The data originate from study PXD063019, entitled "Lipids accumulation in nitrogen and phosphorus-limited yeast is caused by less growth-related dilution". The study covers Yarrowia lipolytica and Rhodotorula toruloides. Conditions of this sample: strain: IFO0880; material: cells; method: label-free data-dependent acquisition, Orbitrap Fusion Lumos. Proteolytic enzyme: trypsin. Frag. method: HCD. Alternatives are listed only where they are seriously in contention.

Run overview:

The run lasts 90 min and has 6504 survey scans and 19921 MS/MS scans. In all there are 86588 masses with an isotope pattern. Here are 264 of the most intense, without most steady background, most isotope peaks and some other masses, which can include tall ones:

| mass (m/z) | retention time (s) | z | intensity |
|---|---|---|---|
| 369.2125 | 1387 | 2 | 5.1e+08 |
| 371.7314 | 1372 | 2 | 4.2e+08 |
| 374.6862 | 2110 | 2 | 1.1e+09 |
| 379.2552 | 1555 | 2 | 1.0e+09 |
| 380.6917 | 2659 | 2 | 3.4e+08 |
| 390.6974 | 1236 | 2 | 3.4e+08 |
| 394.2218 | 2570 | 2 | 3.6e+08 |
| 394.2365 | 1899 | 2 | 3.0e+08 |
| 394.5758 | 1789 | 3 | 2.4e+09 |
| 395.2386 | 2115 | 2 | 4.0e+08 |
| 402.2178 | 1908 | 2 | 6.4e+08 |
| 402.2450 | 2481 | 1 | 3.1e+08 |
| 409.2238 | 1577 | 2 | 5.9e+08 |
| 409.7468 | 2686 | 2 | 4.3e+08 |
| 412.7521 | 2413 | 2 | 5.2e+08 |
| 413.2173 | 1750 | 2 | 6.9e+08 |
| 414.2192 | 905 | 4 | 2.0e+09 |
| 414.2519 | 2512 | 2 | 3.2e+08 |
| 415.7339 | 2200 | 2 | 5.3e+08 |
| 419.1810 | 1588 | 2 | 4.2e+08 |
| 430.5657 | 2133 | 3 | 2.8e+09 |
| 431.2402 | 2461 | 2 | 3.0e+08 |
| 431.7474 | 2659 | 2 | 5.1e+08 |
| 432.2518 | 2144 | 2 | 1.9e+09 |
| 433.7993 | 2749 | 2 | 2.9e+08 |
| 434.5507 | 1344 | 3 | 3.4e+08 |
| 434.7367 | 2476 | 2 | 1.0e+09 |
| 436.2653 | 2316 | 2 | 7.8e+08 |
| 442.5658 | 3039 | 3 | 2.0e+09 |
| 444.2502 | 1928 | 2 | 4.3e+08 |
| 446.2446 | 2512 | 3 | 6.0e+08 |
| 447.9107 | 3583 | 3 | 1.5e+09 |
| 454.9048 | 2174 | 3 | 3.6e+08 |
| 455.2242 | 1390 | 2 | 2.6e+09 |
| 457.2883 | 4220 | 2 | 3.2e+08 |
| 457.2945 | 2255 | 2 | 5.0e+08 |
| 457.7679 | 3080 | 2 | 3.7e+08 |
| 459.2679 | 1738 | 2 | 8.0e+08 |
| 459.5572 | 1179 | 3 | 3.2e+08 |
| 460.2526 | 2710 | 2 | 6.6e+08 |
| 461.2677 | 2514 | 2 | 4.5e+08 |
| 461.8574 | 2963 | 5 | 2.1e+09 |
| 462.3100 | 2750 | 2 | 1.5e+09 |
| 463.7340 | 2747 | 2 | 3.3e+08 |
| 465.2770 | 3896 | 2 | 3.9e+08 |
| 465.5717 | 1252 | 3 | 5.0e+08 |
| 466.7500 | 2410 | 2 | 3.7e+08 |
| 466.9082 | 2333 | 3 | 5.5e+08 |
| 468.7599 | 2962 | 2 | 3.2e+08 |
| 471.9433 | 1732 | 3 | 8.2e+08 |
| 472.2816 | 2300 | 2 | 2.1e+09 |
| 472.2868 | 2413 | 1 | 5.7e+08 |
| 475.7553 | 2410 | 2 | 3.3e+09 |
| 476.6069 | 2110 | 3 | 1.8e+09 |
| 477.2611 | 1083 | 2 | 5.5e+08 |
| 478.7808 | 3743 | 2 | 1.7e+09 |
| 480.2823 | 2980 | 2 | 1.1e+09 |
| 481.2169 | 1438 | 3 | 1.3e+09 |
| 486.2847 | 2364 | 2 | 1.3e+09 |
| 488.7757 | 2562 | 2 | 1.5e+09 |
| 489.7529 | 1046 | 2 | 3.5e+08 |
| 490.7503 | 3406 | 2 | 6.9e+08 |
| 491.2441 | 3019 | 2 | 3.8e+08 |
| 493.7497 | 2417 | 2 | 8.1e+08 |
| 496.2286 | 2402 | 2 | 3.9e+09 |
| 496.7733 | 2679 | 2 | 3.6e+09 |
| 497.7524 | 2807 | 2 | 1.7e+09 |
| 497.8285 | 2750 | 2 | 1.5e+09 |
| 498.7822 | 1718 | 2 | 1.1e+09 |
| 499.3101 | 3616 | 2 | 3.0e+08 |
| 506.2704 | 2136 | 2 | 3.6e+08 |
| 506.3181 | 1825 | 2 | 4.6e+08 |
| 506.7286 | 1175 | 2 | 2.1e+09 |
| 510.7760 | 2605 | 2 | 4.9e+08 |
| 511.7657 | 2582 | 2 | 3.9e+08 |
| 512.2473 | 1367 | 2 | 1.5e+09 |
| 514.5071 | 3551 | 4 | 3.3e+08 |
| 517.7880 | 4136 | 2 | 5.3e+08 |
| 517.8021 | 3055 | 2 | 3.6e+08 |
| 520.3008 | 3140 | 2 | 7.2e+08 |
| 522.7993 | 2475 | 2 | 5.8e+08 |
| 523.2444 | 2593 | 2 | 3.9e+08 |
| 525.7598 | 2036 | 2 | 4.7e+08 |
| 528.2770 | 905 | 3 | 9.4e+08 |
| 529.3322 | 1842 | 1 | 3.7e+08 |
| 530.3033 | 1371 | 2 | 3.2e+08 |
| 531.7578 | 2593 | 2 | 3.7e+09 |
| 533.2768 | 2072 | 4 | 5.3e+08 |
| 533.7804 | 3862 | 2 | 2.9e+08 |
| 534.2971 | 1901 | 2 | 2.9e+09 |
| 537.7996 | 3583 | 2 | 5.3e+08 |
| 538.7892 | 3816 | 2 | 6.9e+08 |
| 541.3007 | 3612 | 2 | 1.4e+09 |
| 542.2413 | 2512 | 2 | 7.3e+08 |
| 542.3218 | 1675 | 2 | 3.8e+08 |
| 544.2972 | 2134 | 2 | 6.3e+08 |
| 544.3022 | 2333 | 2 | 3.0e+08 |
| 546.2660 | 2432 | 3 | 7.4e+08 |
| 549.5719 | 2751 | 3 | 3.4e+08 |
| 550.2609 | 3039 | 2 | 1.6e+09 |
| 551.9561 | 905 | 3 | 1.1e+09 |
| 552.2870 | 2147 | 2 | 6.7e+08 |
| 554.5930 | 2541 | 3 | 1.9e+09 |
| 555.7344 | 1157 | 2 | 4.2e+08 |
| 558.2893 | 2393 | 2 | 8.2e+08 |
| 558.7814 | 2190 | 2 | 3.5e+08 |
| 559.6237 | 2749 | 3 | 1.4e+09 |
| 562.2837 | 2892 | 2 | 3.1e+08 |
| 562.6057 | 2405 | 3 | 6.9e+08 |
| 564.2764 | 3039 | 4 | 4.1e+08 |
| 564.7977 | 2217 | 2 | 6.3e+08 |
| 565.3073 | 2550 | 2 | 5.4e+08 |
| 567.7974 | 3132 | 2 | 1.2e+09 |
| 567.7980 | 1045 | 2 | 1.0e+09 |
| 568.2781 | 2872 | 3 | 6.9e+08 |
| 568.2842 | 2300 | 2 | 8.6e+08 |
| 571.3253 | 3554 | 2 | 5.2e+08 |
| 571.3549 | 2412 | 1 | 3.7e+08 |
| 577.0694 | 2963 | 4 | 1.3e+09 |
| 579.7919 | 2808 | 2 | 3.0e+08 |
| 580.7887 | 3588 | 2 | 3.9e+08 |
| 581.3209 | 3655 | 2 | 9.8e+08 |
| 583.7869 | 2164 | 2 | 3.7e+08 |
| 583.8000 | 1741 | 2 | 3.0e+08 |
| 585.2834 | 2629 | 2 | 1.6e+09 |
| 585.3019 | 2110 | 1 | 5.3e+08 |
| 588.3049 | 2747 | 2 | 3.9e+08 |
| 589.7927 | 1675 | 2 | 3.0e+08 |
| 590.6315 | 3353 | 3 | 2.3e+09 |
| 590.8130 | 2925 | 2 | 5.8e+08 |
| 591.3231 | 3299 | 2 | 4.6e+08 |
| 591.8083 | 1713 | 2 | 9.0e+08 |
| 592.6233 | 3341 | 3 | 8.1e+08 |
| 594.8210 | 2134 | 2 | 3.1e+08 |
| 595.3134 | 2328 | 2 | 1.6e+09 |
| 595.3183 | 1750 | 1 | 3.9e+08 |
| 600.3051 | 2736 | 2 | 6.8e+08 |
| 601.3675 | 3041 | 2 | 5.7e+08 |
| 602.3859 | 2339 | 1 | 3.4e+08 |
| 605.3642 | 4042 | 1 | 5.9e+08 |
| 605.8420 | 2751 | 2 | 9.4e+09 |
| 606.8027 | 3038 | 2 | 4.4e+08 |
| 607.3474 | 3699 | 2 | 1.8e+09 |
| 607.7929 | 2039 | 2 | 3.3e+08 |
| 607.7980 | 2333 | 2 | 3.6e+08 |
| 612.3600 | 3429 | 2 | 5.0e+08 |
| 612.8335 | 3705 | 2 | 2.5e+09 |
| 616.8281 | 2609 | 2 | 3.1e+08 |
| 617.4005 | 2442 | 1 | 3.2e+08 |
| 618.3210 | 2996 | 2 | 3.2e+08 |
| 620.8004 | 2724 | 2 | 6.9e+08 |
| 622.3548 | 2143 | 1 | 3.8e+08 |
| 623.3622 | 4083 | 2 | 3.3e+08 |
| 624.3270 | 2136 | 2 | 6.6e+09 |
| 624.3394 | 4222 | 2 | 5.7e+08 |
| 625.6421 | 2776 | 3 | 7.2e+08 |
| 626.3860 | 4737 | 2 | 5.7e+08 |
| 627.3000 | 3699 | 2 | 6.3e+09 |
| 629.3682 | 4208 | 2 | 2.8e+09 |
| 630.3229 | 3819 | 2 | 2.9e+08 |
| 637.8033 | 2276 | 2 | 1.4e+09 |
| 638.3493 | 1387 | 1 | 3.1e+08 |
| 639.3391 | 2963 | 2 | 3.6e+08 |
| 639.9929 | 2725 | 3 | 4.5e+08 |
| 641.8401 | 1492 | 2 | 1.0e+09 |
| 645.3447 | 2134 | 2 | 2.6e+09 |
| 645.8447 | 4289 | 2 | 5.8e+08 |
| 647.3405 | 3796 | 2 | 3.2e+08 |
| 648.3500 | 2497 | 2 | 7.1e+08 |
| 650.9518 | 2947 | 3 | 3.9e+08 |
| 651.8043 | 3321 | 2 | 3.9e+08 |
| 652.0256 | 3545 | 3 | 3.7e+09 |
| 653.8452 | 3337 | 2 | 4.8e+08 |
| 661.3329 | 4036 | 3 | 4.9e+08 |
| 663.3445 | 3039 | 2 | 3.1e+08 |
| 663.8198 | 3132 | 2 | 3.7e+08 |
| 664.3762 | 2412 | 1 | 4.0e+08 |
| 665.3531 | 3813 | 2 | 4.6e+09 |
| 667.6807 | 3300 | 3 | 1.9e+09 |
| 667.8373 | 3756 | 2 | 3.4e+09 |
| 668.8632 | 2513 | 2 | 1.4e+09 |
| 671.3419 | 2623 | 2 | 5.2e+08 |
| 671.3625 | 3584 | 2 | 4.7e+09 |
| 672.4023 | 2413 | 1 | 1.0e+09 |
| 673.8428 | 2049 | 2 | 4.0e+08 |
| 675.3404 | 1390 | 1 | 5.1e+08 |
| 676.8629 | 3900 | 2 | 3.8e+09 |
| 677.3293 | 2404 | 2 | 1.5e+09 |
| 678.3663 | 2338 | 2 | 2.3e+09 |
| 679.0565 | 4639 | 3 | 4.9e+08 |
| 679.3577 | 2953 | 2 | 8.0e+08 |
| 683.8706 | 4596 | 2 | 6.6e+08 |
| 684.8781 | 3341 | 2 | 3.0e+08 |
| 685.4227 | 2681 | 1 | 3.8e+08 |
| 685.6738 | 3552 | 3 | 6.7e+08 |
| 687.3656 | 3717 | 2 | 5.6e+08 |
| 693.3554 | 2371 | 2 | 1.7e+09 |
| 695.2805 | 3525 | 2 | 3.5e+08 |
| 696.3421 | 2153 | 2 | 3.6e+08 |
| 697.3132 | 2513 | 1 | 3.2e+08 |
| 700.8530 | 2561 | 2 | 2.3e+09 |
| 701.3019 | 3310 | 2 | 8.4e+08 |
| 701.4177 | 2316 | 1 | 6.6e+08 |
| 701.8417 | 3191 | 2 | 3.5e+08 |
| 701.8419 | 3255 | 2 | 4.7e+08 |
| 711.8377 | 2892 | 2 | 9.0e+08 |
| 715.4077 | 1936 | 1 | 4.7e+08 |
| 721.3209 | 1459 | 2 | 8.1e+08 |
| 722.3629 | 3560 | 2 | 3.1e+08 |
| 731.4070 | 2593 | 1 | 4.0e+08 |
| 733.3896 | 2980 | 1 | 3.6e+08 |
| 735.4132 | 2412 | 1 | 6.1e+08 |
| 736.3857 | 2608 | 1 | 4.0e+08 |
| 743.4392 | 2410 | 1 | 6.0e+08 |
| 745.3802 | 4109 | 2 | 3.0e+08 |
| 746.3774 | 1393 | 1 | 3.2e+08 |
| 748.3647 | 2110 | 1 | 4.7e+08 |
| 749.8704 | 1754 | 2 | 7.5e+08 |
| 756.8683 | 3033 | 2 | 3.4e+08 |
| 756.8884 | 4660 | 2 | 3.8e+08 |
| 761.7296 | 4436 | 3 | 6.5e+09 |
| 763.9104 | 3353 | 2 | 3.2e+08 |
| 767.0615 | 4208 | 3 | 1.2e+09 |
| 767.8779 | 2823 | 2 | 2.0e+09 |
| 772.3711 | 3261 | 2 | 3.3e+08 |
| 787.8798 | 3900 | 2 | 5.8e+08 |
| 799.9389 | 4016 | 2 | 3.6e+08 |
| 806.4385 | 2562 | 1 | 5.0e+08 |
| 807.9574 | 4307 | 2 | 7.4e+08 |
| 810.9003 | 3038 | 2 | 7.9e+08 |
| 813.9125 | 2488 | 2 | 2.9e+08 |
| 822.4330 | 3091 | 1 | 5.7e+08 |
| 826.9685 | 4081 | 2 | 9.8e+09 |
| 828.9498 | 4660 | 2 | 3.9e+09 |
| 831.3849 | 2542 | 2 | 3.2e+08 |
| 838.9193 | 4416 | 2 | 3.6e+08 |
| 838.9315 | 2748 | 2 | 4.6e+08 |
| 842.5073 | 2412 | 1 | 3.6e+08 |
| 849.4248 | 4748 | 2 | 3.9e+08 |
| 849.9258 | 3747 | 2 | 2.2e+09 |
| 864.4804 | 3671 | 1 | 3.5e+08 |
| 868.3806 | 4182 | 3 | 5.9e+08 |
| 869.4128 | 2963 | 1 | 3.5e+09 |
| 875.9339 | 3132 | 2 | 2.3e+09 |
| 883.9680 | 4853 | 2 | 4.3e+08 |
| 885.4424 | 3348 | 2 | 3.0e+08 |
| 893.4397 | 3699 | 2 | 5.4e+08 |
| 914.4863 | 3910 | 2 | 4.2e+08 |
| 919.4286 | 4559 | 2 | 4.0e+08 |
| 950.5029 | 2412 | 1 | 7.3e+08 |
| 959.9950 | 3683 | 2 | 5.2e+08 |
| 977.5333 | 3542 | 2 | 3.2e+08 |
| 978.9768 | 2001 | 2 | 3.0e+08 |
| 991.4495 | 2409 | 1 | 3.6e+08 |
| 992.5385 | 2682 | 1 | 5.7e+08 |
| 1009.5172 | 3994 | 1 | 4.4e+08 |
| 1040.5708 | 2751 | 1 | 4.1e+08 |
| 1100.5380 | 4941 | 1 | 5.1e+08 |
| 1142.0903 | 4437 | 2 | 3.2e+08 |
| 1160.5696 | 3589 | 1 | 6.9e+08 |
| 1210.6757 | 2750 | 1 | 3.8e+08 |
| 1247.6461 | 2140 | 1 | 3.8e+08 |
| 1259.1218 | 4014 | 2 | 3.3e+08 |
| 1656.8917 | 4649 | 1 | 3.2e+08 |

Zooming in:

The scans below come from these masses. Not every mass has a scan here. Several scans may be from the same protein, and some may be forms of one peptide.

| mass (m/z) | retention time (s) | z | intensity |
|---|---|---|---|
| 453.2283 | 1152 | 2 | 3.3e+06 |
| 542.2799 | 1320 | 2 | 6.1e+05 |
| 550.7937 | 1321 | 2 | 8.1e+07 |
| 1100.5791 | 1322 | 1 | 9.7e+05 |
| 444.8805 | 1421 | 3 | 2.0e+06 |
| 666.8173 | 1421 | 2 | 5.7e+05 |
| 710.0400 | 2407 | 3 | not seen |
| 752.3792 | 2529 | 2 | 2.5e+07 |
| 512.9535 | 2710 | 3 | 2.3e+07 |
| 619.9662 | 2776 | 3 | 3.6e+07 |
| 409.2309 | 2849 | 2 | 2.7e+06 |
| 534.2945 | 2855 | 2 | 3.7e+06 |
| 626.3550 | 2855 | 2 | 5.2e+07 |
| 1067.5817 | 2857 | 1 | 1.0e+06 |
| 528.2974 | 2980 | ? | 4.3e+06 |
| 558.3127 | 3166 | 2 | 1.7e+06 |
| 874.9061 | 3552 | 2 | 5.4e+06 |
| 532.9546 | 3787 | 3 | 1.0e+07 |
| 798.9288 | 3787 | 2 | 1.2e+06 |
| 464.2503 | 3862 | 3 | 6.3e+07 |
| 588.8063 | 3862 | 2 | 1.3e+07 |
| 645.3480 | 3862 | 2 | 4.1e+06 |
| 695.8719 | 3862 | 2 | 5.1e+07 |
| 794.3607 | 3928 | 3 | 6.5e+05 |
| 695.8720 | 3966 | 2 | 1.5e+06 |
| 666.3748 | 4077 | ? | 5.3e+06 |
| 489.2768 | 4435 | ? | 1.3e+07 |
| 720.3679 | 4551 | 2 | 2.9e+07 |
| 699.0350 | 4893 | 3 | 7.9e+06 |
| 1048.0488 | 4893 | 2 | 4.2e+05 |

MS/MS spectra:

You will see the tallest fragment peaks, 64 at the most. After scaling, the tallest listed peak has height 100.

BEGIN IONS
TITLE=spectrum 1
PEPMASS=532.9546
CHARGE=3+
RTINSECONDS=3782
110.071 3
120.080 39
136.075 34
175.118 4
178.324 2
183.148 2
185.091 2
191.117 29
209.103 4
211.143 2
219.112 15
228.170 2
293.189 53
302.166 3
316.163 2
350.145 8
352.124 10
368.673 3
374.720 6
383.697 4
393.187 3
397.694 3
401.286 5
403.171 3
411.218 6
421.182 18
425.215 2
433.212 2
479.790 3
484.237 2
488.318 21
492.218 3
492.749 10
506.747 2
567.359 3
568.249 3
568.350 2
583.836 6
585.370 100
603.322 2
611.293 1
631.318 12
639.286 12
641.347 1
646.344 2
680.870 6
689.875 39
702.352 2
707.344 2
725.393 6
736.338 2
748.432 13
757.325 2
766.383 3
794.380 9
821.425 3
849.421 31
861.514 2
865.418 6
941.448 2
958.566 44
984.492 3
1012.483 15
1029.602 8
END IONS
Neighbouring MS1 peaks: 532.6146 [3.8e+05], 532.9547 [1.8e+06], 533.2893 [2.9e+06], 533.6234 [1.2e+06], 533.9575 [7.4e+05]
What each peak is: y1 +R 175.118; y3 +LI 401.286; y4 +S 488.318; y5 +P 585.370; y5++ 293.189; y6 +Y 748.432; y6++ 374.720; y7 +L 861.514; y8 +P 958.566; y8++ 479.790; y9 +A 1029.602; y10++ +H 583.836; y11++ +D 641.347; y12++ +P 689.875; y13++ +A 725.393; b2 +FA 219.112; b3 +P 316.163; b5 +DH 568.249; b6 +A 639.286; b7 +P 736.338; b7++ 368.673; b8 +L 849.421; b8++ 425.215; b9 +Y 1012.483; b9++ 506.747; y5-H2O 567.359; y12-H2O++ 680.870; a2 191.117; a6 611.293; a8 821.425; a9 984.492; internal PL-CO 183.148; internal PS 185.091; internal HA 209.103; internal PL 211.143; internal PDH 350.145; internal APDH 421.182; internal PDHAPL 631.318; imm(H) 110.071; imm(F) 120.080; imm(Y) 136.075
Top candidate: FAPDHAPLYPSLIR
Est. probability: 99%

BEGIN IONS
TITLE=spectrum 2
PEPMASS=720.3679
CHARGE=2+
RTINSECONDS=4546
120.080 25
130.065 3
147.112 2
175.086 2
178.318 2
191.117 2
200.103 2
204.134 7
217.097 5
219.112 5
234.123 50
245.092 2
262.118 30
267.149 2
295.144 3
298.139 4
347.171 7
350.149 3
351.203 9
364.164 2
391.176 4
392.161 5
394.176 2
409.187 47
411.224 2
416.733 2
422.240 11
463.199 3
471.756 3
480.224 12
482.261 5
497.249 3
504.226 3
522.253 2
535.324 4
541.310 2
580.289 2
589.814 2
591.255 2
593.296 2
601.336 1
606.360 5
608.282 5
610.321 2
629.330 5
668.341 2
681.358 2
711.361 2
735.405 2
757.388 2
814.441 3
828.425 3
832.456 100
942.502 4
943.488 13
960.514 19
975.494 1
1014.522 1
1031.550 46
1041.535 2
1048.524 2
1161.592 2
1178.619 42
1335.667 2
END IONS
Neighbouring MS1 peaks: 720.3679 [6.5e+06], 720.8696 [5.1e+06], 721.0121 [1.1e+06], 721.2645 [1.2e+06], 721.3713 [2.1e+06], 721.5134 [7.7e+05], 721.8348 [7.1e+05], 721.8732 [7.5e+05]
What each peak is: y1 +K 147.112; y2 +G 204.134; y3 +F 351.203; y4 +A 422.240; y5 +L 535.324; y6 +A 606.360; y7 +E 735.405; y8 +P 832.456; y8++ 416.733; y9 +Q 960.514; y10 +A 1031.550; y11 +F 1178.619; y11++ 589.814; b2 +NF 262.118; b3 +F 409.187; b4 +A 480.224; b5 +Q 608.282; y8-H2O 814.441; y9-H2O 942.502; y9-NH3 943.488; y9-H2O++ 471.756; y10-NH3 1014.522; y11-NH3 1161.592; b2-NH3 245.092; b3-H2O 391.176; b3-NH3 392.161; b4-NH3 463.199; b5-NH3 591.255; a2 234.123; a5 580.289; precursor-H2O++ 711.361; internal FA-CO 191.117; internal AQ 200.103; internal FA 219.112; internal FF-CO 267.149; internal FF 295.144; internal PEA 298.139; internal FAQ 347.171; internal PEAL 411.224; internal PEALA 482.261; internal PEALAF 629.330; imm(F) 120.080
Top candidate: NFFAQPEALAFGK
Est. probability: 99%

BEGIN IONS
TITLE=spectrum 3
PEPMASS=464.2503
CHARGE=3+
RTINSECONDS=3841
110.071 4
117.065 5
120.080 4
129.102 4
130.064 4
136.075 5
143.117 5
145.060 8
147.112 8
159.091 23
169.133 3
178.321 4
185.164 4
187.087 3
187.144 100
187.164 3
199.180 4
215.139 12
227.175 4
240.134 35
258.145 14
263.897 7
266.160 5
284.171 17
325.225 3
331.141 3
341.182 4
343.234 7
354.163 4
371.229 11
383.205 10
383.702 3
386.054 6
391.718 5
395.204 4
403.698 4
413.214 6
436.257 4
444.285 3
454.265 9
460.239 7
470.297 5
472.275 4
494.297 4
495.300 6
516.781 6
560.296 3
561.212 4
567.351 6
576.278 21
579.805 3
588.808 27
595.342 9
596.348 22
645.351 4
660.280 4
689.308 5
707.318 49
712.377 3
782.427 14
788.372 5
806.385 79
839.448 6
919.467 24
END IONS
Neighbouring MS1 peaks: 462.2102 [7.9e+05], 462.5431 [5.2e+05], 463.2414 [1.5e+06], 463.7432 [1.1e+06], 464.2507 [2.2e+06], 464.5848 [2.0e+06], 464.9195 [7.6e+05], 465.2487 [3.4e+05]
What each peak is: y1 +K 147.112; y2 +H 284.171; y3 +E 413.214; y4 +Y 576.278; y5 +M 707.318; y5++ 354.163; y6 +V 806.385; y6++ 403.698; y7 +I 919.467; y7++ 460.239; y8++ +L 516.781; y9++ +S 560.296; y10++ +G 588.808; y11++ +L 645.351; b2 +TL 215.139; b5 +GSL 472.275; y1-H2O 129.102; y2-H2O 266.160; y3-H2O 395.204; y5-H2O 689.308; y6-H2O 788.372; y10-H2O++ 579.805; b4-H2O 341.182; b5-H2O 454.265; b6-H2O 567.351; a2 187.144; internal GS-CO 117.065; internal GS 145.060; internal LI-CO 199.180; internal LI 227.175; internal LGS-H2O 240.134; internal LGS 258.145; internal LGSL 371.229; internal MYEH 561.212; imm(H) 110.071; imm(Y) 136.075
Top candidate: TLGSLIVMYEHK
Est. probability: 99%

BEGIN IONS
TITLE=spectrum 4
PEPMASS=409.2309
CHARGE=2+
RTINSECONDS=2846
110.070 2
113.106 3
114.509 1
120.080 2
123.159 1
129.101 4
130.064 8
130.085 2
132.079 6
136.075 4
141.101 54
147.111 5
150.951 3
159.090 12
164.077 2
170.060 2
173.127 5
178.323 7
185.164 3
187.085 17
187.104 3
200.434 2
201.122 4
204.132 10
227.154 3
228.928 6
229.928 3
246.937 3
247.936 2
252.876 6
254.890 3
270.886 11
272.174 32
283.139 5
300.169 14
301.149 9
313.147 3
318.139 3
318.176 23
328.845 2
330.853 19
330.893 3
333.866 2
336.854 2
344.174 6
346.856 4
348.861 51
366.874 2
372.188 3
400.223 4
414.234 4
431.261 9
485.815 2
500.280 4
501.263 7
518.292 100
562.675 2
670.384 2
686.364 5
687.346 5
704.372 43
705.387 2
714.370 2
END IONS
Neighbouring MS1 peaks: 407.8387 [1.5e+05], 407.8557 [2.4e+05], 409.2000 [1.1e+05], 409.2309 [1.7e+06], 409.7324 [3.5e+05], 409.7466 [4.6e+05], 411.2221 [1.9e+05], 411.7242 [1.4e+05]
What each peak is: y1 +K 147.111; y2 +G 204.132; y3 +N 318.176; y4 +L 431.261; y5 +S 518.292; y6 +W 704.372; b2 +LW 300.169; b4 +SL 500.280; y1-H2O 129.101; y1-NH3 130.085; y2-NH3 187.104; y3-NH3 301.149; y4-NH3 414.234; y5-NH3 501.263; y6-H2O 686.364; y6-NH3 687.346; y6-NH3++ 344.174; a2 272.174; precursor-H2O++ 400.223; internal SL-CO 173.127; internal SL 201.122; internal SLNG 372.188; imm(W) 159.090
Top candidate: LWSLNGK
Est. probability: 99%

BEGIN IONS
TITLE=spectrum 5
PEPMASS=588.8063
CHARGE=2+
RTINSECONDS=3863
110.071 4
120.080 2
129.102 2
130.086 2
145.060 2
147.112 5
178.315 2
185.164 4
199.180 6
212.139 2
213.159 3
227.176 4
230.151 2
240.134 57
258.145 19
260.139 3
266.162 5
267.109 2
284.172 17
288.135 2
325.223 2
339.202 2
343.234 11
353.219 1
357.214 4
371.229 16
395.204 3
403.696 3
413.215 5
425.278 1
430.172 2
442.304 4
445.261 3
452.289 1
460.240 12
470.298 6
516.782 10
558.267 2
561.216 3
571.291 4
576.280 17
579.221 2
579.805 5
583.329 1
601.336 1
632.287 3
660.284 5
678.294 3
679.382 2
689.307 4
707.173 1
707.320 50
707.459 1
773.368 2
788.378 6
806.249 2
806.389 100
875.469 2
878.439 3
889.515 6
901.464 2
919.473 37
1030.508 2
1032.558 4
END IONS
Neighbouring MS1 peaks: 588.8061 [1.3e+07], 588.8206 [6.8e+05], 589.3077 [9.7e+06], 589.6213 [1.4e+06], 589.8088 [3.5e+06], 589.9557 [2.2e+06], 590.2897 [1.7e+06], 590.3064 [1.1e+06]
Relative to scan 3, this peptide measures about 214.13 Da lighter. The two peak together, so the shorter may have broken off the longer in the ion source. The peaks in common include that scan's y3, y4, y5, y6, y6++, y7, y7++ and y8++. Shifted by that mass: scan 3's b5 to 258.145 (b3 here).
What each peak is: y1 +K 147.112; y2 +H 284.172; y3 +E 413.215; y4 +Y 576.280; y5 +M 707.320; y6 +V 806.389; y6++ 403.696; y7 +I 919.473; y7++ 460.240; y8 +L 1032.558; y8++ 516.782; b2 +GS 145.060; b3 +L 258.145; b4 +I 371.229; b5 +V 470.298; b6 +M 601.336; b9 +YEH 1030.508; y1-H2O 129.102; y1-NH3 130.086; y2-H2O 266.162; y3-H2O 395.204; y4-H2O 558.267; y5-H2O 689.307; y6-H2O 788.378; y7-H2O 901.464; b3-H2O 240.134; b4-H2O 353.219; b5-H2O 452.289; b6-H2O 583.329; a3 230.151; a4 343.234; a5 442.304; precursor-H2O++ 579.805; internal IV-CO 185.164; internal LI-CO 199.180; internal IV 213.159; internal LI 227.176; internal EH 267.109; internal YEH 430.172; internal MYEH 561.216; imm(H) 110.071
Top candidate: GSLIVMYEHK
Est. probability: 99%

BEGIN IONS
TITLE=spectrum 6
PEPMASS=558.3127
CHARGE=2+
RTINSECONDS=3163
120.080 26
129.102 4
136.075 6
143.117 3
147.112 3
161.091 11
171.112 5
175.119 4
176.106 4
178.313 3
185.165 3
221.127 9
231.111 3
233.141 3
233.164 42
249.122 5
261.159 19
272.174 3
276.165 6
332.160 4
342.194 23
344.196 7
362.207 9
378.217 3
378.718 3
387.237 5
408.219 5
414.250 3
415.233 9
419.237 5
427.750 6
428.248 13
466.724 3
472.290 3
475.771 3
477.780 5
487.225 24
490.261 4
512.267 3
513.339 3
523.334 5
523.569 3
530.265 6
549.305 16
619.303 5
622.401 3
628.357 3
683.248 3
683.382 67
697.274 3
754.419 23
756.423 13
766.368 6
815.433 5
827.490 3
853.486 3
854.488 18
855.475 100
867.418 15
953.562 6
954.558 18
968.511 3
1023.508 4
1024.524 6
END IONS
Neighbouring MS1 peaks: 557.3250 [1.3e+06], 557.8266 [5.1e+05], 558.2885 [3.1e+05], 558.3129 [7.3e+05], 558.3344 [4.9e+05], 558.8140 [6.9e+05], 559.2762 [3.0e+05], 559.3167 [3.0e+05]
What each peak is: y1 +R 175.119; y4 +SPL 472.290; y6 +PN 683.382; y6++ 342.194; y7 +A 754.419; y8 +T 855.475; b2 +FL 261.159; b3 +T 362.207; y9-H2O++ 475.771; b3-H2O 344.196; b4-H2O 415.233; a2 233.164; precursor-H2O++ 549.305; imm(F) 120.080
Top candidate: FLTAPNSPLR
Est. probability: 99%

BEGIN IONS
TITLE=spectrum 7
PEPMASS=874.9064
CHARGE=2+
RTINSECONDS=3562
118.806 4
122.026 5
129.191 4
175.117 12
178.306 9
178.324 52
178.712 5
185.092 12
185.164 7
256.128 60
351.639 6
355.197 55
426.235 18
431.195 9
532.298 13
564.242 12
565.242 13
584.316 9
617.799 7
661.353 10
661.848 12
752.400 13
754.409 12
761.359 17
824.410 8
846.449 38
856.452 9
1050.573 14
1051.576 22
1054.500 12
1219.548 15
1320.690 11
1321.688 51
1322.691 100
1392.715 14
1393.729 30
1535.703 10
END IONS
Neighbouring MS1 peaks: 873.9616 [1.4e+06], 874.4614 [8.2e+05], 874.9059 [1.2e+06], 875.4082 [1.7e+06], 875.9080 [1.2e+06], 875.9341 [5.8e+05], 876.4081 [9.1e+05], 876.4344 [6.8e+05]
What each peak is: -
Top candidate: no reliable match

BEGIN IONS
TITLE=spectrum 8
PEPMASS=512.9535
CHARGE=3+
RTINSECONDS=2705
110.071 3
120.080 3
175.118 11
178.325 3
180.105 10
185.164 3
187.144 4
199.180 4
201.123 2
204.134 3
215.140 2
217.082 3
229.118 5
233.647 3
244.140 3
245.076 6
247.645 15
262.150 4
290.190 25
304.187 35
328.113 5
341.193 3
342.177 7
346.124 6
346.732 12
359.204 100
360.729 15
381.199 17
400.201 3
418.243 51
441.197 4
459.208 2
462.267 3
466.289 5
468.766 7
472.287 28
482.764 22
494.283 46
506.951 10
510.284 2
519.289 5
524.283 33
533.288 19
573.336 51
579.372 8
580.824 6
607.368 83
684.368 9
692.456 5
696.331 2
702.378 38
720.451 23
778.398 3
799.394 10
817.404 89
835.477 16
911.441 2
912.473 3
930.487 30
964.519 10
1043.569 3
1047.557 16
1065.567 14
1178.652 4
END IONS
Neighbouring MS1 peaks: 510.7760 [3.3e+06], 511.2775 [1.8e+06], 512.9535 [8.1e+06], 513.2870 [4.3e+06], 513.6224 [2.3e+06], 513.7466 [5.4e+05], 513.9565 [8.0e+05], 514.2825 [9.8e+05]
What each peak is: y1 +R 175.118; y2 +S 262.150; y3 +P 359.204; y3++ 180.105; y4 +I 472.287; y5 +T 573.336; y6 +E 702.378; y7 +D 817.404; y8 +I 930.487; y9 +L 1043.569; b2 +SR 244.140; b3 +H 381.199; b4 +L 494.283; b4++ 247.645; b5 +L 607.368; b5++ 304.187; b6 +I 720.451; b6++ 360.729; b7 +D 835.477; b7++ 418.243; b8 +E 964.519; b8++ 482.764; b9 +T 1065.567; b9++ 533.288; b10 +I 1178.652; y3-H2O 341.193; y3-NH3 342.177; y6-H2O 684.368; y7-H2O 799.394; y7-H2O++ 400.201; y8-H2O 912.473; b9-H2O 1047.557; b9-H2O++ 524.283; b10-H2O++ 580.824; a4 466.289; a5 579.372; a6 692.456; precursor-H2O+++ 506.951; internal TI-CO 187.144; internal ID-CO 201.123; internal TI 215.140; internal DE-CO 217.082; internal ID 229.118; internal DE 245.076; internal DET-H2O 328.113; internal DET 346.124; internal IDET 459.208; imm(H) 110.071
Top candidate: SRHLLIDETIPSR
Est. probability: 99%

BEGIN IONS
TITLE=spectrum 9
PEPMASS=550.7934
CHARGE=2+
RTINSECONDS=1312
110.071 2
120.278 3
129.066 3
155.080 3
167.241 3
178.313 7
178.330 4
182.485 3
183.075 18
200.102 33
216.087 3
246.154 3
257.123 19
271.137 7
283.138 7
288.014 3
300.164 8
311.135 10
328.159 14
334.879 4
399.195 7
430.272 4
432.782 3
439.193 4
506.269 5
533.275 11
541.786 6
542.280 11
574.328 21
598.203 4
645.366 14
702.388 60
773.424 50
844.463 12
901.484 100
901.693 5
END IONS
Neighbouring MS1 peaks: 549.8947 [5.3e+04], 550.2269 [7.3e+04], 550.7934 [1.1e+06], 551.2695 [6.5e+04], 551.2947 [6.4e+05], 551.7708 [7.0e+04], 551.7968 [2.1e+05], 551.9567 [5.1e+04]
What each peak is: y2 +AR 246.154; y4 +LA 430.272; y6 +GS 574.328; y7 +A 645.366; y8 +G 702.388; y9 +A 773.424; y10 +A 844.463; y11 +G 901.484; b2 +AQ 200.102; b3 +G 257.123; b4 +A 328.159; b5 +A 399.195; y3-NH3 300.164; y12-H2O++ 506.269; b2-NH3 183.075; b4-NH3 311.135; b6-NH3 439.193; precursor-H2O++ 541.786; precursor-NH3++ 542.280; internal GA 129.066; internal AAGA 271.137
Top candidate: AQGAAGAGSLAAR
Est. probability: 99%

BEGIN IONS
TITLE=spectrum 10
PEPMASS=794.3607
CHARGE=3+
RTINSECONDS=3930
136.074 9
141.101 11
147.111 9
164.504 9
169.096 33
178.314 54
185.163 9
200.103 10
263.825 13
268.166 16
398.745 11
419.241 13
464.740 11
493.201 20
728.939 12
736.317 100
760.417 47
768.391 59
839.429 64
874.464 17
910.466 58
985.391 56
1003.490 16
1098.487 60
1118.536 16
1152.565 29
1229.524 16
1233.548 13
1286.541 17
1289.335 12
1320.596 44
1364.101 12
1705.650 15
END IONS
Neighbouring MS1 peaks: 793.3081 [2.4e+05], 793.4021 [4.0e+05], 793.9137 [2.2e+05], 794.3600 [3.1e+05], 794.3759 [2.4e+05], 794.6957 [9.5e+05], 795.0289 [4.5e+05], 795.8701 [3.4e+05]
What each peak is: y1 +K 147.111; y8 768.391; y9 +A 839.429; y10 +A 910.466; y13 +GNA 1152.565; b8 985.391; b8++ 493.201; b9 +L 1098.487; b10 +M 1229.524; b11 +G 1286.541; b13++ +NA 736.317; internal AAG 200.103
Top candidate: RGGWC[Nethylmaleimide]GNELMGNAAAGGFATSTK
Est. probability: 90%

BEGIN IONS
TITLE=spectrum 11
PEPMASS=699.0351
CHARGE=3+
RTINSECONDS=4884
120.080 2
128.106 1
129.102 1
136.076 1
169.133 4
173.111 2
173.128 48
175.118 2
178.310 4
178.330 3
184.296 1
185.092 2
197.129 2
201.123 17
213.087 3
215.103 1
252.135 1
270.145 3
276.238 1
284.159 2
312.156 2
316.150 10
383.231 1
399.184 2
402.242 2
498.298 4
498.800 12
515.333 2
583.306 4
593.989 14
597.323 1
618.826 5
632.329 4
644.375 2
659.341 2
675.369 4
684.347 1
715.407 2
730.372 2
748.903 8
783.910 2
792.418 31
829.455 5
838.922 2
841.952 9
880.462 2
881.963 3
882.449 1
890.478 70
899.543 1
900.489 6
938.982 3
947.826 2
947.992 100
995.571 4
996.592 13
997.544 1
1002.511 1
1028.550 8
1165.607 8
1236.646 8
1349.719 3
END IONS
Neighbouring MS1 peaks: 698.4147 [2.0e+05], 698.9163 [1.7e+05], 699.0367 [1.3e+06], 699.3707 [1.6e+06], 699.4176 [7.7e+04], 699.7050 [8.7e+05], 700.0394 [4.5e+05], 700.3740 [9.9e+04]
What each peak is: y1 +R 175.118; y3 +NI 402.242; y4 +I 515.333; y5 +E 644.375; y6 +A 715.407; y7 +N 829.455; y8 +A 900.489; y9 +Q 1028.550; y10 +H 1165.607; y10++ 583.306; y11 +A 1236.646; y11++ 618.826; y12 +I 1349.719; y12++ 675.369; y13++ +F 748.903; y14++ +S 792.418; y15++ +V 841.952; y16++ +P 890.478; y16+++ 593.989; y17++ +D 947.992; y17+++ 632.329; b2 +TV 201.123; b3 +D 316.150; y4-NH3 498.298; y14-NH3++ 783.910; y16-NH3++ 881.963; y17-H2O++ 938.982; b16-NH3++ 838.922; a2 173.128; internal PV-CO 169.133; internal DP-CO 185.092; internal PV 197.129; internal DP 213.087; internal VD 215.103; internal PVS 284.159; internal VDP 312.156; internal DPVS 399.184; imm(F) 120.080
Top candidate: TVDPVSFIAHQANAEINIR
Est. probability: 99%

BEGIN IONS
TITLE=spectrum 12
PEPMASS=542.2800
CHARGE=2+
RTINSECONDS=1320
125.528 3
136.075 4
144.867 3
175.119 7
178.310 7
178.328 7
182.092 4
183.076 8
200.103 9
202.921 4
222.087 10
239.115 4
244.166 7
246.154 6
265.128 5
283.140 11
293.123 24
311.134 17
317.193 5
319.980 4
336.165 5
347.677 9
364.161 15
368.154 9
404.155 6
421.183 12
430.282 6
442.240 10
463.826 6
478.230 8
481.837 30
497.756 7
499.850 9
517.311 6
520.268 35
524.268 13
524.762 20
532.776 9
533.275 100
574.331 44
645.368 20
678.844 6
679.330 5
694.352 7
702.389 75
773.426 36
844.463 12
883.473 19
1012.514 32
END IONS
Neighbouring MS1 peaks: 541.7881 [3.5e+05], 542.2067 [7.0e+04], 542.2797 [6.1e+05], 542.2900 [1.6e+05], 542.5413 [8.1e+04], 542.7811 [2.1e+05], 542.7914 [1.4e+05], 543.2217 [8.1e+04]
Compared with scan 9, this peptide measures about 17.03 Da lighter. Recurring here: that scan's y2, y6, y7, y8, y9 and y10. Shifted by that mass: scan 9's b2 to 183.076, b4 to 311.134.
What each peak is: y1 +R 175.119; y2 +A 246.154; y3 +A 317.193; y5 +SL 517.311; y6 +G 574.331; y7 +A 645.368; y8 +G 702.389; y9 +A 773.426; y10 +A 844.463; y12 +Q[Ammonia-loss]G 1012.514; b2 +AQ[Ammonia-loss] 183.076; b4 +GA 311.134; y11-H2O 883.473; y11-H2O++ 442.240; y12-H2O++ 497.756; b3-H2O 222.087; b4-H2O 293.123; b5-H2O 364.161; b6-H2O 421.183; a4 283.140; precursor-H2O++ 533.275; internal GAA 200.103
Top candidate: AQ[Ammonia-loss]GAAGAGSLAAR
Est. probability: 70%

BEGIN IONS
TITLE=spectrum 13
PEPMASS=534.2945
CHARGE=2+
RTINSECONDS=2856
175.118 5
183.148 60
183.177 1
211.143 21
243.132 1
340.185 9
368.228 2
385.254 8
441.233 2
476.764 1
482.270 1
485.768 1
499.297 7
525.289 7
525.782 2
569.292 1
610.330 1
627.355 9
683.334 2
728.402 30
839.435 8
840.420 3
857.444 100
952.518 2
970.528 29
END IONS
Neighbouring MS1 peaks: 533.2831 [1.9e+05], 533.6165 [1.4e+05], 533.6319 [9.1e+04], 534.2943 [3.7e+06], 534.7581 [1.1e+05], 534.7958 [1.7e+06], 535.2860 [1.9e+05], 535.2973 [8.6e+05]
What each peak is: y1 +R 175.118; y3 +PI 385.254; y4 +N 499.297; y5 +Q 627.355; y6 +T 728.402; y7 +E 857.444; y8 +I 970.528; y8++ 485.768; b2 +PI 211.143; b3 +E 340.185; b4 +T 441.233; b5 +Q 569.292; b6 +N 683.334; y3-NH3 368.228; y4-NH3 482.270; y5-NH3 610.330; y7-H2O 839.435; y7-NH3 840.420; y8-H2O 952.518; y8-H2O++ 476.764; a2 183.148; precursor-H2O++ 525.289; precursor-NH3++ 525.782; internal IE 243.132
Top candidate: PIETQNPIR
Est. probability: 99%

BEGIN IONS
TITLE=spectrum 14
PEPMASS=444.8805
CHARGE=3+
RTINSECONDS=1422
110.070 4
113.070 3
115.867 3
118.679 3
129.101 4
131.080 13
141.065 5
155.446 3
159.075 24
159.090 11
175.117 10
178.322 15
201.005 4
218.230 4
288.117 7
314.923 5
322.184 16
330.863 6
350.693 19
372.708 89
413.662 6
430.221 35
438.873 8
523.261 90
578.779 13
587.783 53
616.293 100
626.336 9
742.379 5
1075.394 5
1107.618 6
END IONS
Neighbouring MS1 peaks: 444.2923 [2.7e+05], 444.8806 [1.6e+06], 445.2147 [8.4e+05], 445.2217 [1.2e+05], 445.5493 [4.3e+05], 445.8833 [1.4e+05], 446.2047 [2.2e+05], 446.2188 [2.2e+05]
What each peak is: y1 +R 175.117; y5++ 322.184; y6++ +T 372.708; y7++ +D 430.221; y8++ +W 523.261; y9++ +E 587.783; y10++ +G 616.293; b2 +TG 159.075; b3 +E 288.117; y5-NH3 626.336; y9-H2O++ 578.779; b2-H2O 141.065; a2 131.080; precursor-H2O+++ 438.873; imm(W) 159.090
Top candidate: TGEWDTPTNRR
Est. probability: 99%

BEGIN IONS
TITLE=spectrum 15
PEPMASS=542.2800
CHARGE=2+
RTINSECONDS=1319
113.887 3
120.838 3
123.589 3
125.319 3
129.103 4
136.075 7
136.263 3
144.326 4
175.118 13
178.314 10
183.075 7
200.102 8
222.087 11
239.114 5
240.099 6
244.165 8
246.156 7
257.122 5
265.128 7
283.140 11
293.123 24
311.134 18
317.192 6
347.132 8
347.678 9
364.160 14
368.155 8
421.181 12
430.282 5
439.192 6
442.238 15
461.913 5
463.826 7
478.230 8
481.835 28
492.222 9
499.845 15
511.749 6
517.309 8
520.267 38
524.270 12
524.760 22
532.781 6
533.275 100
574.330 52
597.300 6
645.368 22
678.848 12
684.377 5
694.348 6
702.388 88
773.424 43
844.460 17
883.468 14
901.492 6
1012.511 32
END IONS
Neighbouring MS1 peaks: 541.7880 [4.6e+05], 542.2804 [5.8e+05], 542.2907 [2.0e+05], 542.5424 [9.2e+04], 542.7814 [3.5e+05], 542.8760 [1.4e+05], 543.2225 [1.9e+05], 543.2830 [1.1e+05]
Compared with scan 9, the neutral mass is about 17.03 Da lighter. Shared peaks include scan 9's y2, y4, y6, y7, y8, y9, y10 and y11. Shifted by that mass: scan 9's b2 to 183.075, b3 to 240.099, b4 to 311.134.
What each peak is: y1 +R 175.118; y2 +A 246.156; y3 +A 317.192; y4 +L 430.282; y5 +S 517.309; y6 +G 574.330; y7 +A 645.368; y8 +G 702.388; y9 +A 773.424; y10 +A 844.460; y11 +G 901.492; y12 +Q[Ammonia-loss] 1012.511; b2 +AQ[Ammonia-loss] 183.075; b3 +G 240.099; b4 +A 311.134; b6 +AG 439.192; y8-H2O 684.377; y11-H2O 883.468; y11-H2O++ 442.238; b3-H2O 222.087; b4-H2O 293.123; b5-H2O 364.160; b6-H2O 421.181; b7-H2O 492.222; a4 283.140; precursor-H2O++ 533.275; internal GAA 200.102; internal GAAG 257.122
Top candidate: AQ[Ammonia-loss]GAAGAGSLAAR
Est. probability: 70%

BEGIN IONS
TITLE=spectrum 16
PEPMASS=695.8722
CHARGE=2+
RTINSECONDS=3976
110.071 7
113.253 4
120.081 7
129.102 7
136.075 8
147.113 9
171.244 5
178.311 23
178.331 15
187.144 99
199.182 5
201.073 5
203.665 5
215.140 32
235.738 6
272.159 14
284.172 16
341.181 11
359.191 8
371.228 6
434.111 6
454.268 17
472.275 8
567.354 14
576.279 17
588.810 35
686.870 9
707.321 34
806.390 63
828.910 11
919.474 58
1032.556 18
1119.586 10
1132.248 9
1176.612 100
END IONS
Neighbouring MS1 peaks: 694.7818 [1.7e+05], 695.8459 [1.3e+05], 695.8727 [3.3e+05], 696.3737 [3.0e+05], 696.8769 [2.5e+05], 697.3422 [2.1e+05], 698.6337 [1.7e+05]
Same neutral mass as scan 3, in a different charge state, but 2 min later. Shared peaks include that scan's b5, y1, y2, y4, y5, y6, y7 and y10++.
What each peak is: y1 +K 147.113; y2 +H 284.172; y4 +YE 576.279; y5 +M 707.321; y6 +V 806.390; y7 +I 919.474; y8 +L 1032.556; y9 +S 1119.586; y10 +G 1176.612; y10++ 588.810; b2 +TL 215.140; b3 +G 272.159; b4 +S 359.191; b5 +L 472.275; y1-H2O 129.102; b4-H2O 341.181; b5-H2O 454.268; b6-H2O 567.354; a2 187.144; precursor-H2O++ 686.870; internal LGSL 371.228; imm(H) 110.071; imm(Y) 136.075
Top candidate: TLGSLIVMYEHK
Est. probability: 99%

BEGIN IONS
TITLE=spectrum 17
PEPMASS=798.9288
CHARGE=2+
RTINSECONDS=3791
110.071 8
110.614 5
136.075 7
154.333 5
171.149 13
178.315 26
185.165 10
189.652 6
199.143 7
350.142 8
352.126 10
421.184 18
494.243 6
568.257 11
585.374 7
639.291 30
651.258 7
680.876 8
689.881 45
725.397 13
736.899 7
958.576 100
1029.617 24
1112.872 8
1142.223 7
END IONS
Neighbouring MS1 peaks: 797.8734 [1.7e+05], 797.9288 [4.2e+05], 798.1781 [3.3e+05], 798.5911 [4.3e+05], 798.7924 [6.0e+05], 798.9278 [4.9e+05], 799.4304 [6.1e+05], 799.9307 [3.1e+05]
Same neutral mass as scan 1, in a different charge state and at about the same time. Shared peaks include scan 1's b5, b6, y5, y8, y9, y12++ and y13++.
What each peak is: y5 585.374; y8 +PLY 958.576; y9 +A 1029.617; y12++ +PDH 689.881; y13++ +A 725.397; b5 568.257; b6 +A 639.291; y12-H2O++ 680.876; internal APDH 421.184; imm(H) 110.071; imm(Y) 136.075
Top candidate: FAPDHAPLYPSLIR
Est. probability: 90%

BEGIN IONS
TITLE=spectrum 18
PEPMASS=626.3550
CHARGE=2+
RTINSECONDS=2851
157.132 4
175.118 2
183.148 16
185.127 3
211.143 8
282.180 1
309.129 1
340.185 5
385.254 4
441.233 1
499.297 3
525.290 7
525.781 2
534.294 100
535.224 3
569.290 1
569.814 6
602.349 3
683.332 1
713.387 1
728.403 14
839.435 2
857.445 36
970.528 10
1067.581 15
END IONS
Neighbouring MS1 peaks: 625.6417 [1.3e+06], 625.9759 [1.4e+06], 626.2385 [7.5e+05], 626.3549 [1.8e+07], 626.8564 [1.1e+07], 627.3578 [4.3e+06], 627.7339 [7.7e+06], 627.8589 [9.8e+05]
Against scan 13, the neutral mass is about 184.12 Da heavier. The two peak together, so the shorter may have broken off the longer in the ion source. The peaks in common include that scan's y1, y3, y4, y6, y7 and y8.
What each peak is: y1 +R 175.118; y3 +PI 385.254; y4 +N 499.297; y6 +TQ 728.403; y7 +E 857.445; y8 +I 970.528; y9 +P 1067.581; y9++ 534.294; y10++ +A 569.814; b2 +LA 185.127; b3 +P 282.180; y7-H2O 839.435; y9-H2O++ 525.290; y9-NH3++ 525.781; a2 157.132; internal PI-CO 183.148; internal PI 211.143; internal PIE 340.185; internal PIET 441.233; internal PIETQ 569.290; internal PIETQN 683.332
Top candidate: LAPIETQNPIR
Est. probability: 99%

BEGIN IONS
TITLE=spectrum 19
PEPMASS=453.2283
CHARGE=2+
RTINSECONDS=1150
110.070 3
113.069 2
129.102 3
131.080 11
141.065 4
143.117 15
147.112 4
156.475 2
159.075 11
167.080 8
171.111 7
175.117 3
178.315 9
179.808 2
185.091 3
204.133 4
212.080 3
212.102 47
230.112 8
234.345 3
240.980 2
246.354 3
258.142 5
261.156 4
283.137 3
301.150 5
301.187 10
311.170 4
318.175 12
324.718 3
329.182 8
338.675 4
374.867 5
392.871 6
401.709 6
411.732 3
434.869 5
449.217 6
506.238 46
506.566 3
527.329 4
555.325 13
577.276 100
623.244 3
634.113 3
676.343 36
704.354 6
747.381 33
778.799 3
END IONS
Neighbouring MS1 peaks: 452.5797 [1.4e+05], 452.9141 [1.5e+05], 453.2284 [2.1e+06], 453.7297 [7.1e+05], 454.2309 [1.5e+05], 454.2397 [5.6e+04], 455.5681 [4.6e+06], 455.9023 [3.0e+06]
What each peak is: y1 +K 147.112; y2 +G 204.133; y3 +G 261.156; y4 +G 318.175; y5 +M 449.217; y6 +G 506.238; y7 +A 577.276; y8 +V 676.343; y8++ 338.675; y9 +A 747.381; b2 +AS 159.075; b3 +A 230.112; b4 +V 329.182; y1-H2O 129.102; y4-NH3 301.150; b2-H2O 141.065; b3-H2O 212.102; b4-H2O 311.170; a2 131.080; a4 301.187; internal AV-CO 143.117; internal AV 171.111; internal SAV 258.142
Top candidate: ASAVAGMGGGK
Est. probability: 99%

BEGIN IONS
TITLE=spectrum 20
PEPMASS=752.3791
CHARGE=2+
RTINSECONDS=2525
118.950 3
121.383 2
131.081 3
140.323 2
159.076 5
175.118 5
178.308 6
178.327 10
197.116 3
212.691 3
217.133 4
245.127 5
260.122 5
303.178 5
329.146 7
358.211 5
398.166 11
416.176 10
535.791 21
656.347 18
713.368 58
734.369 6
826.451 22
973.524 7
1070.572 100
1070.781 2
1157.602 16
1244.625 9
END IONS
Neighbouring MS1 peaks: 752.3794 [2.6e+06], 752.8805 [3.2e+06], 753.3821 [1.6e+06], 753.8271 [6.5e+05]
What each peak is: y1 +R 175.118; y3 +GA 303.178; y6 +PQQ 656.347; y7 +G 713.368; y8 +L 826.451; y9 +F 973.524; y10 +P 1070.572; y10++ 535.791; y11 +S 1157.602; y12 +S 1244.625; b2 +SA 159.076; b3 +T 260.122; b4-H2O 329.146; b5-H2O 416.176; a2 131.081; internal PF-CO 217.133; internal PF 245.127; internal PFL 358.211
Top candidate: SATSSPFLGPQQGAR
Est. probability: 99%

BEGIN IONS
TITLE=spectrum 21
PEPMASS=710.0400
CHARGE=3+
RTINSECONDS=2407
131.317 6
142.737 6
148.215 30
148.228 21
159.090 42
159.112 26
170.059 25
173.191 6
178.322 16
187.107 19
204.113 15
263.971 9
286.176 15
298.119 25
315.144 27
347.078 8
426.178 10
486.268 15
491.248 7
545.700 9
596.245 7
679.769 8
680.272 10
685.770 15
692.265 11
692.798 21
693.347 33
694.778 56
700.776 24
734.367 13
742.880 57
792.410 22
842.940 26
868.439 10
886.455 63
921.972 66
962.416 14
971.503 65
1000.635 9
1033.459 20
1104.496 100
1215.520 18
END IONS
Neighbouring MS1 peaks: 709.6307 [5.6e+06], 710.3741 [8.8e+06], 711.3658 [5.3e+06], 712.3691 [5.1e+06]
What each peak is: y8++ 486.268; y13++ 693.347; y14++ +V 742.880; y15++ +V 792.410; y16++ +T 842.940; y17++ +S 886.455; y18++ +A 921.972; b2 +SV 187.107; b3 +V 286.176; b11 971.503; y14-NH3++ 734.367; a2 159.112
Top candidate: SVVASTVVGNGADQVSQPTRR
Est. probability: 90%
Another precursor seems to contribute: WQAAC[Nethylmaleimide]SGVQESK [z=2] - b2 315.144; y4 491.248; y8 962.416; y9 1033.459; y10 1104.496

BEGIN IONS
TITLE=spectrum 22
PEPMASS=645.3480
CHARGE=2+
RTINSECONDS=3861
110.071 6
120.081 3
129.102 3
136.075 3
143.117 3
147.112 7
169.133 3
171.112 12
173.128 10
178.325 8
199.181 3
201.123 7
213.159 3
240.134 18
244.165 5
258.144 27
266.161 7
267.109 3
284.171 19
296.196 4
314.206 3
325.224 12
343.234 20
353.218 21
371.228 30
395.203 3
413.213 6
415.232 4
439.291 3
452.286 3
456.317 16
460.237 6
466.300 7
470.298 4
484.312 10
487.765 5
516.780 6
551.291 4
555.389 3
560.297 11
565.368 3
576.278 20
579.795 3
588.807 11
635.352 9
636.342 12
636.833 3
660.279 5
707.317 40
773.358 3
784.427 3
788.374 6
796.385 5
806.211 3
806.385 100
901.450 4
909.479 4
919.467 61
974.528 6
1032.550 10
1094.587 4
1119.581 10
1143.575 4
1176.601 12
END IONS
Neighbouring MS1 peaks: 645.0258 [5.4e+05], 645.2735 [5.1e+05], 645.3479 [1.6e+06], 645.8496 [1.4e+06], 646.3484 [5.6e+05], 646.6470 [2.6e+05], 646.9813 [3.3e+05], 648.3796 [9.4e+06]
Compared with scan 3, the neutral mass is about 101.05 Da lighter. The two peak together, so the shorter may have broken off the longer in the ion source. Recurring here: that scan's y4, y5, y6, y7, y7++, y8++, y9++ and y10++. Moved by the same mass: scan 3's b5 to 371.228 (b4 here).
What each peak is: y1 +K 147.112; y2 +H 284.171; y3 +E 413.213; y4 +Y 576.278; y5 +M 707.317; y6 +V 806.385; y7 +I 919.467; y7++ 460.237; y8 +L 1032.550; y8++ 516.780; y9 +S 1119.581; y9++ 560.297; y10 +G 1176.601; y10++ 588.807; b2 +LG 171.112; b3 +S 258.144; b4 +L 371.228; b5 +I 484.312; b10 1143.575; y1-H2O 129.102; y2-H2O 266.161; y3-H2O 395.203; y6-H2O 788.374; y7-H2O 901.450; y9-H2O++ 551.291; y10-H2O++ 579.795; b3-H2O 240.134; b4-H2O 353.218; b5-H2O 466.300; b6-H2O 565.368; a2 143.117; a4 343.234; a5 456.317; precursor-H2O++ 636.342; precursor-NH3++ 636.833; internal SL-CO 173.128; internal SL 201.123; internal IV 213.159; internal EH 267.109; internal SLI-H2O 296.196; internal SLI 314.206; imm(H) 110.071; imm(Y) 136.075
Top candidate: LGSLIVMYEHK
Est. probability: 99%

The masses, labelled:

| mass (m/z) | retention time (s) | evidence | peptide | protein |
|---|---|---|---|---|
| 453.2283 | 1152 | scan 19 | ASAVAGMGGGK | TFIID and SAGA subunit (A0A2T0AEN7) |
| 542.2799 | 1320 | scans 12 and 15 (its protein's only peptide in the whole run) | AQ[Ammonia-loss]GAAGAGSLAAR (uncertain) | FGENESH: predicted gene_9.175 protein (A0A0K3CJ51), if the peptide is right (rests on one peptide) |
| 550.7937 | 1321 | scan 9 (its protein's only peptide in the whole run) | AQGAAGAGSLAAR | FGENESH: predicted gene_9.175 protein (A0A0K3CJ51) (rests on one peptide) |
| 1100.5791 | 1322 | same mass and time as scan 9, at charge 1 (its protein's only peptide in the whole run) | AQGAAGAGSLAAR | FGENESH: predicted gene_9.175 protein (A0A0K3CJ51) (rests on one peptide) |
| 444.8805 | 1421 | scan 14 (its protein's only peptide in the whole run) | TGEWDTPTNRR | FGENESH: predicted gene_5.471 protein (A0A0K3CEW5) (rests on one peptide) |
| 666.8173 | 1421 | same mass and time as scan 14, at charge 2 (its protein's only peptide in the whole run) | TGEWDTPTNRR | FGENESH: predicted gene_5.471 protein (A0A0K3CEW5) (rests on one peptide) |
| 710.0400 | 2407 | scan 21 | SVVASTVVGNGADQVSQPTRR | TFIID and SAGA subunit (A0A2T0AEN7) |
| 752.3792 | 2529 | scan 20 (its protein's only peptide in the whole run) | SATSSPFLGPQQGAR | BY PROTMAP: gi|472584899|gb|EMS22474.1| transcription regulator [Rhodosporidium toruloides NP11] gi|647400966|emb|CDR46857.1| RHTO0S13e02608g1_1 [Rhodosporidium toruloides] (A0A0K3CQM7) (rests on one peptide) |
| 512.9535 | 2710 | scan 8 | SRHLLIDETIPSR | BY PROTMAP: gi|472588286|gb|EMS25758.1| nucleoporin Pom152 [Rhodosporidium toruloides NP11] gi|647396073|emb|CDR38095.1| RHTO0S03e03422g1_1 [Rhodosporidium toruloides] (A0A0K3CFG7) |
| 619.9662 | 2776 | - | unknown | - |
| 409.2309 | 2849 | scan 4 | LWSLNGK | TFIID and SAGA subunit (A0A2T0AEN7) |
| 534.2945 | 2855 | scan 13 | PIETQNPIR | Glucose-6-phosphate isomerase (A0A0K3CQR7) |
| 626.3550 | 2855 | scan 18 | LAPIETQNPIR | Glucose-6-phosphate isomerase (A0A0K3CQR7) |
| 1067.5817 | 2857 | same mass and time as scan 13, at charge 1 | PIETQNPIR | Glucose-6-phosphate isomerase (A0A0K3CQR7) |
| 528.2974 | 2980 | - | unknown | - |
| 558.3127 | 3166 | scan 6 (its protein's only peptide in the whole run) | FLTAPNSPLR | RHTO0S25e01970g1_1 (A0A061BMY4) (rests on one peptide) |
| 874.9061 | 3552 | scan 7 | unknown | - |
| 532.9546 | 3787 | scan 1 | FAPDHAPLYPSLIR | TFIID and SAGA subunit (A0A2T0AEN7) |
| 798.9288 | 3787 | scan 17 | FAPDHAPLYPSLIR | TFIID and SAGA subunit (A0A2T0AEN7) |
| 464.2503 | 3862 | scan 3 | TLGSLIVMYEHK | Glucose-6-phosphate isomerase (A0A0K3CQR7) |
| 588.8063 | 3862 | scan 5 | GSLIVMYEHK | Glucose-6-phosphate isomerase (A0A0K3CQR7) |
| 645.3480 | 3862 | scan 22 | LGSLIVMYEHK | Glucose-6-phosphate isomerase (A0A0K3CQR7) |
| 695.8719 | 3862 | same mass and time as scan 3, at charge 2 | TLGSLIVMYEHK | Glucose-6-phosphate isomerase (A0A0K3CQR7) |
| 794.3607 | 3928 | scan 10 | RGGWC[Nethylmaleimide]GNELMGNAAAGGFATSTK | TFIID and SAGA subunit (A0A2T0AEN7) |
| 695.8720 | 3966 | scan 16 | TLGSLIVMYEHK | Glucose-6-phosphate isomerase (A0A0K3CQR7) |
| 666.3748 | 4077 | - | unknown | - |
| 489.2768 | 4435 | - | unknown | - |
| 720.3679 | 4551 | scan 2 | NFFAQPEALAFGK | Glucose-6-phosphate isomerase (A0A0K3CQR7) |
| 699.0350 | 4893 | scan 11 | TVDPVSFIAHQANAEINIR | BY PROTMAP: gi|472588286|gb|EMS25758.1| nucleoporin Pom152 [Rhodosporidium toruloides NP11] gi|647396073|emb|CDR38095.1| RHTO0S03e03422g1_1 [Rhodosporidium toruloides] (A0A0K3CFG7) |
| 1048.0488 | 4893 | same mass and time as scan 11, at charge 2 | TVDPVSFIAHQANAEINIR | BY PROTMAP: gi|472588286|gb|EMS25758.1| nucleoporin Pom152 [Rhodosporidium toruloides NP11] gi|647396073|emb|CDR38095.1| RHTO0S03e03422g1_1 [Rhodosporidium toruloides] (A0A0K3CFG7) |

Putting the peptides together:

- Scans 1, 4, 10, 17, 19 and 21: 5 peptides of TFIID and SAGA subunit (AAT19DRAFT_13475, A0A2T0AEN7). These scans cover residues 177-190, 507-513, 805-815, 1202-1222 and 1496-1518 of its 1967 residues.
- Scans 2, 3, 5, 13, 16, 18 and 22: 6 peptides of Glucose-6-phosphate isomerase (FGENESH: predicted gene_10.249, A0A0K3CQR7). These scans cover residues 431-441, 452-464 and 506-517 of its 584 residues.
- Scans 8 and 11: 2 peptides of BY PROTMAP: gi|472588286|gb|EMS25758.1| nucleoporin Pom152 [Rhodosporidium toruloides NP11] gi|647396073|emb|CDR38095.1| RHTO0S03e03422g1_1 [Rhodosporidium toruloides] (FGENESH: predicted gene_8.175, A0A0K3CFG7). These scans cover residues 476-488 and 862-880 of its 1331 residues.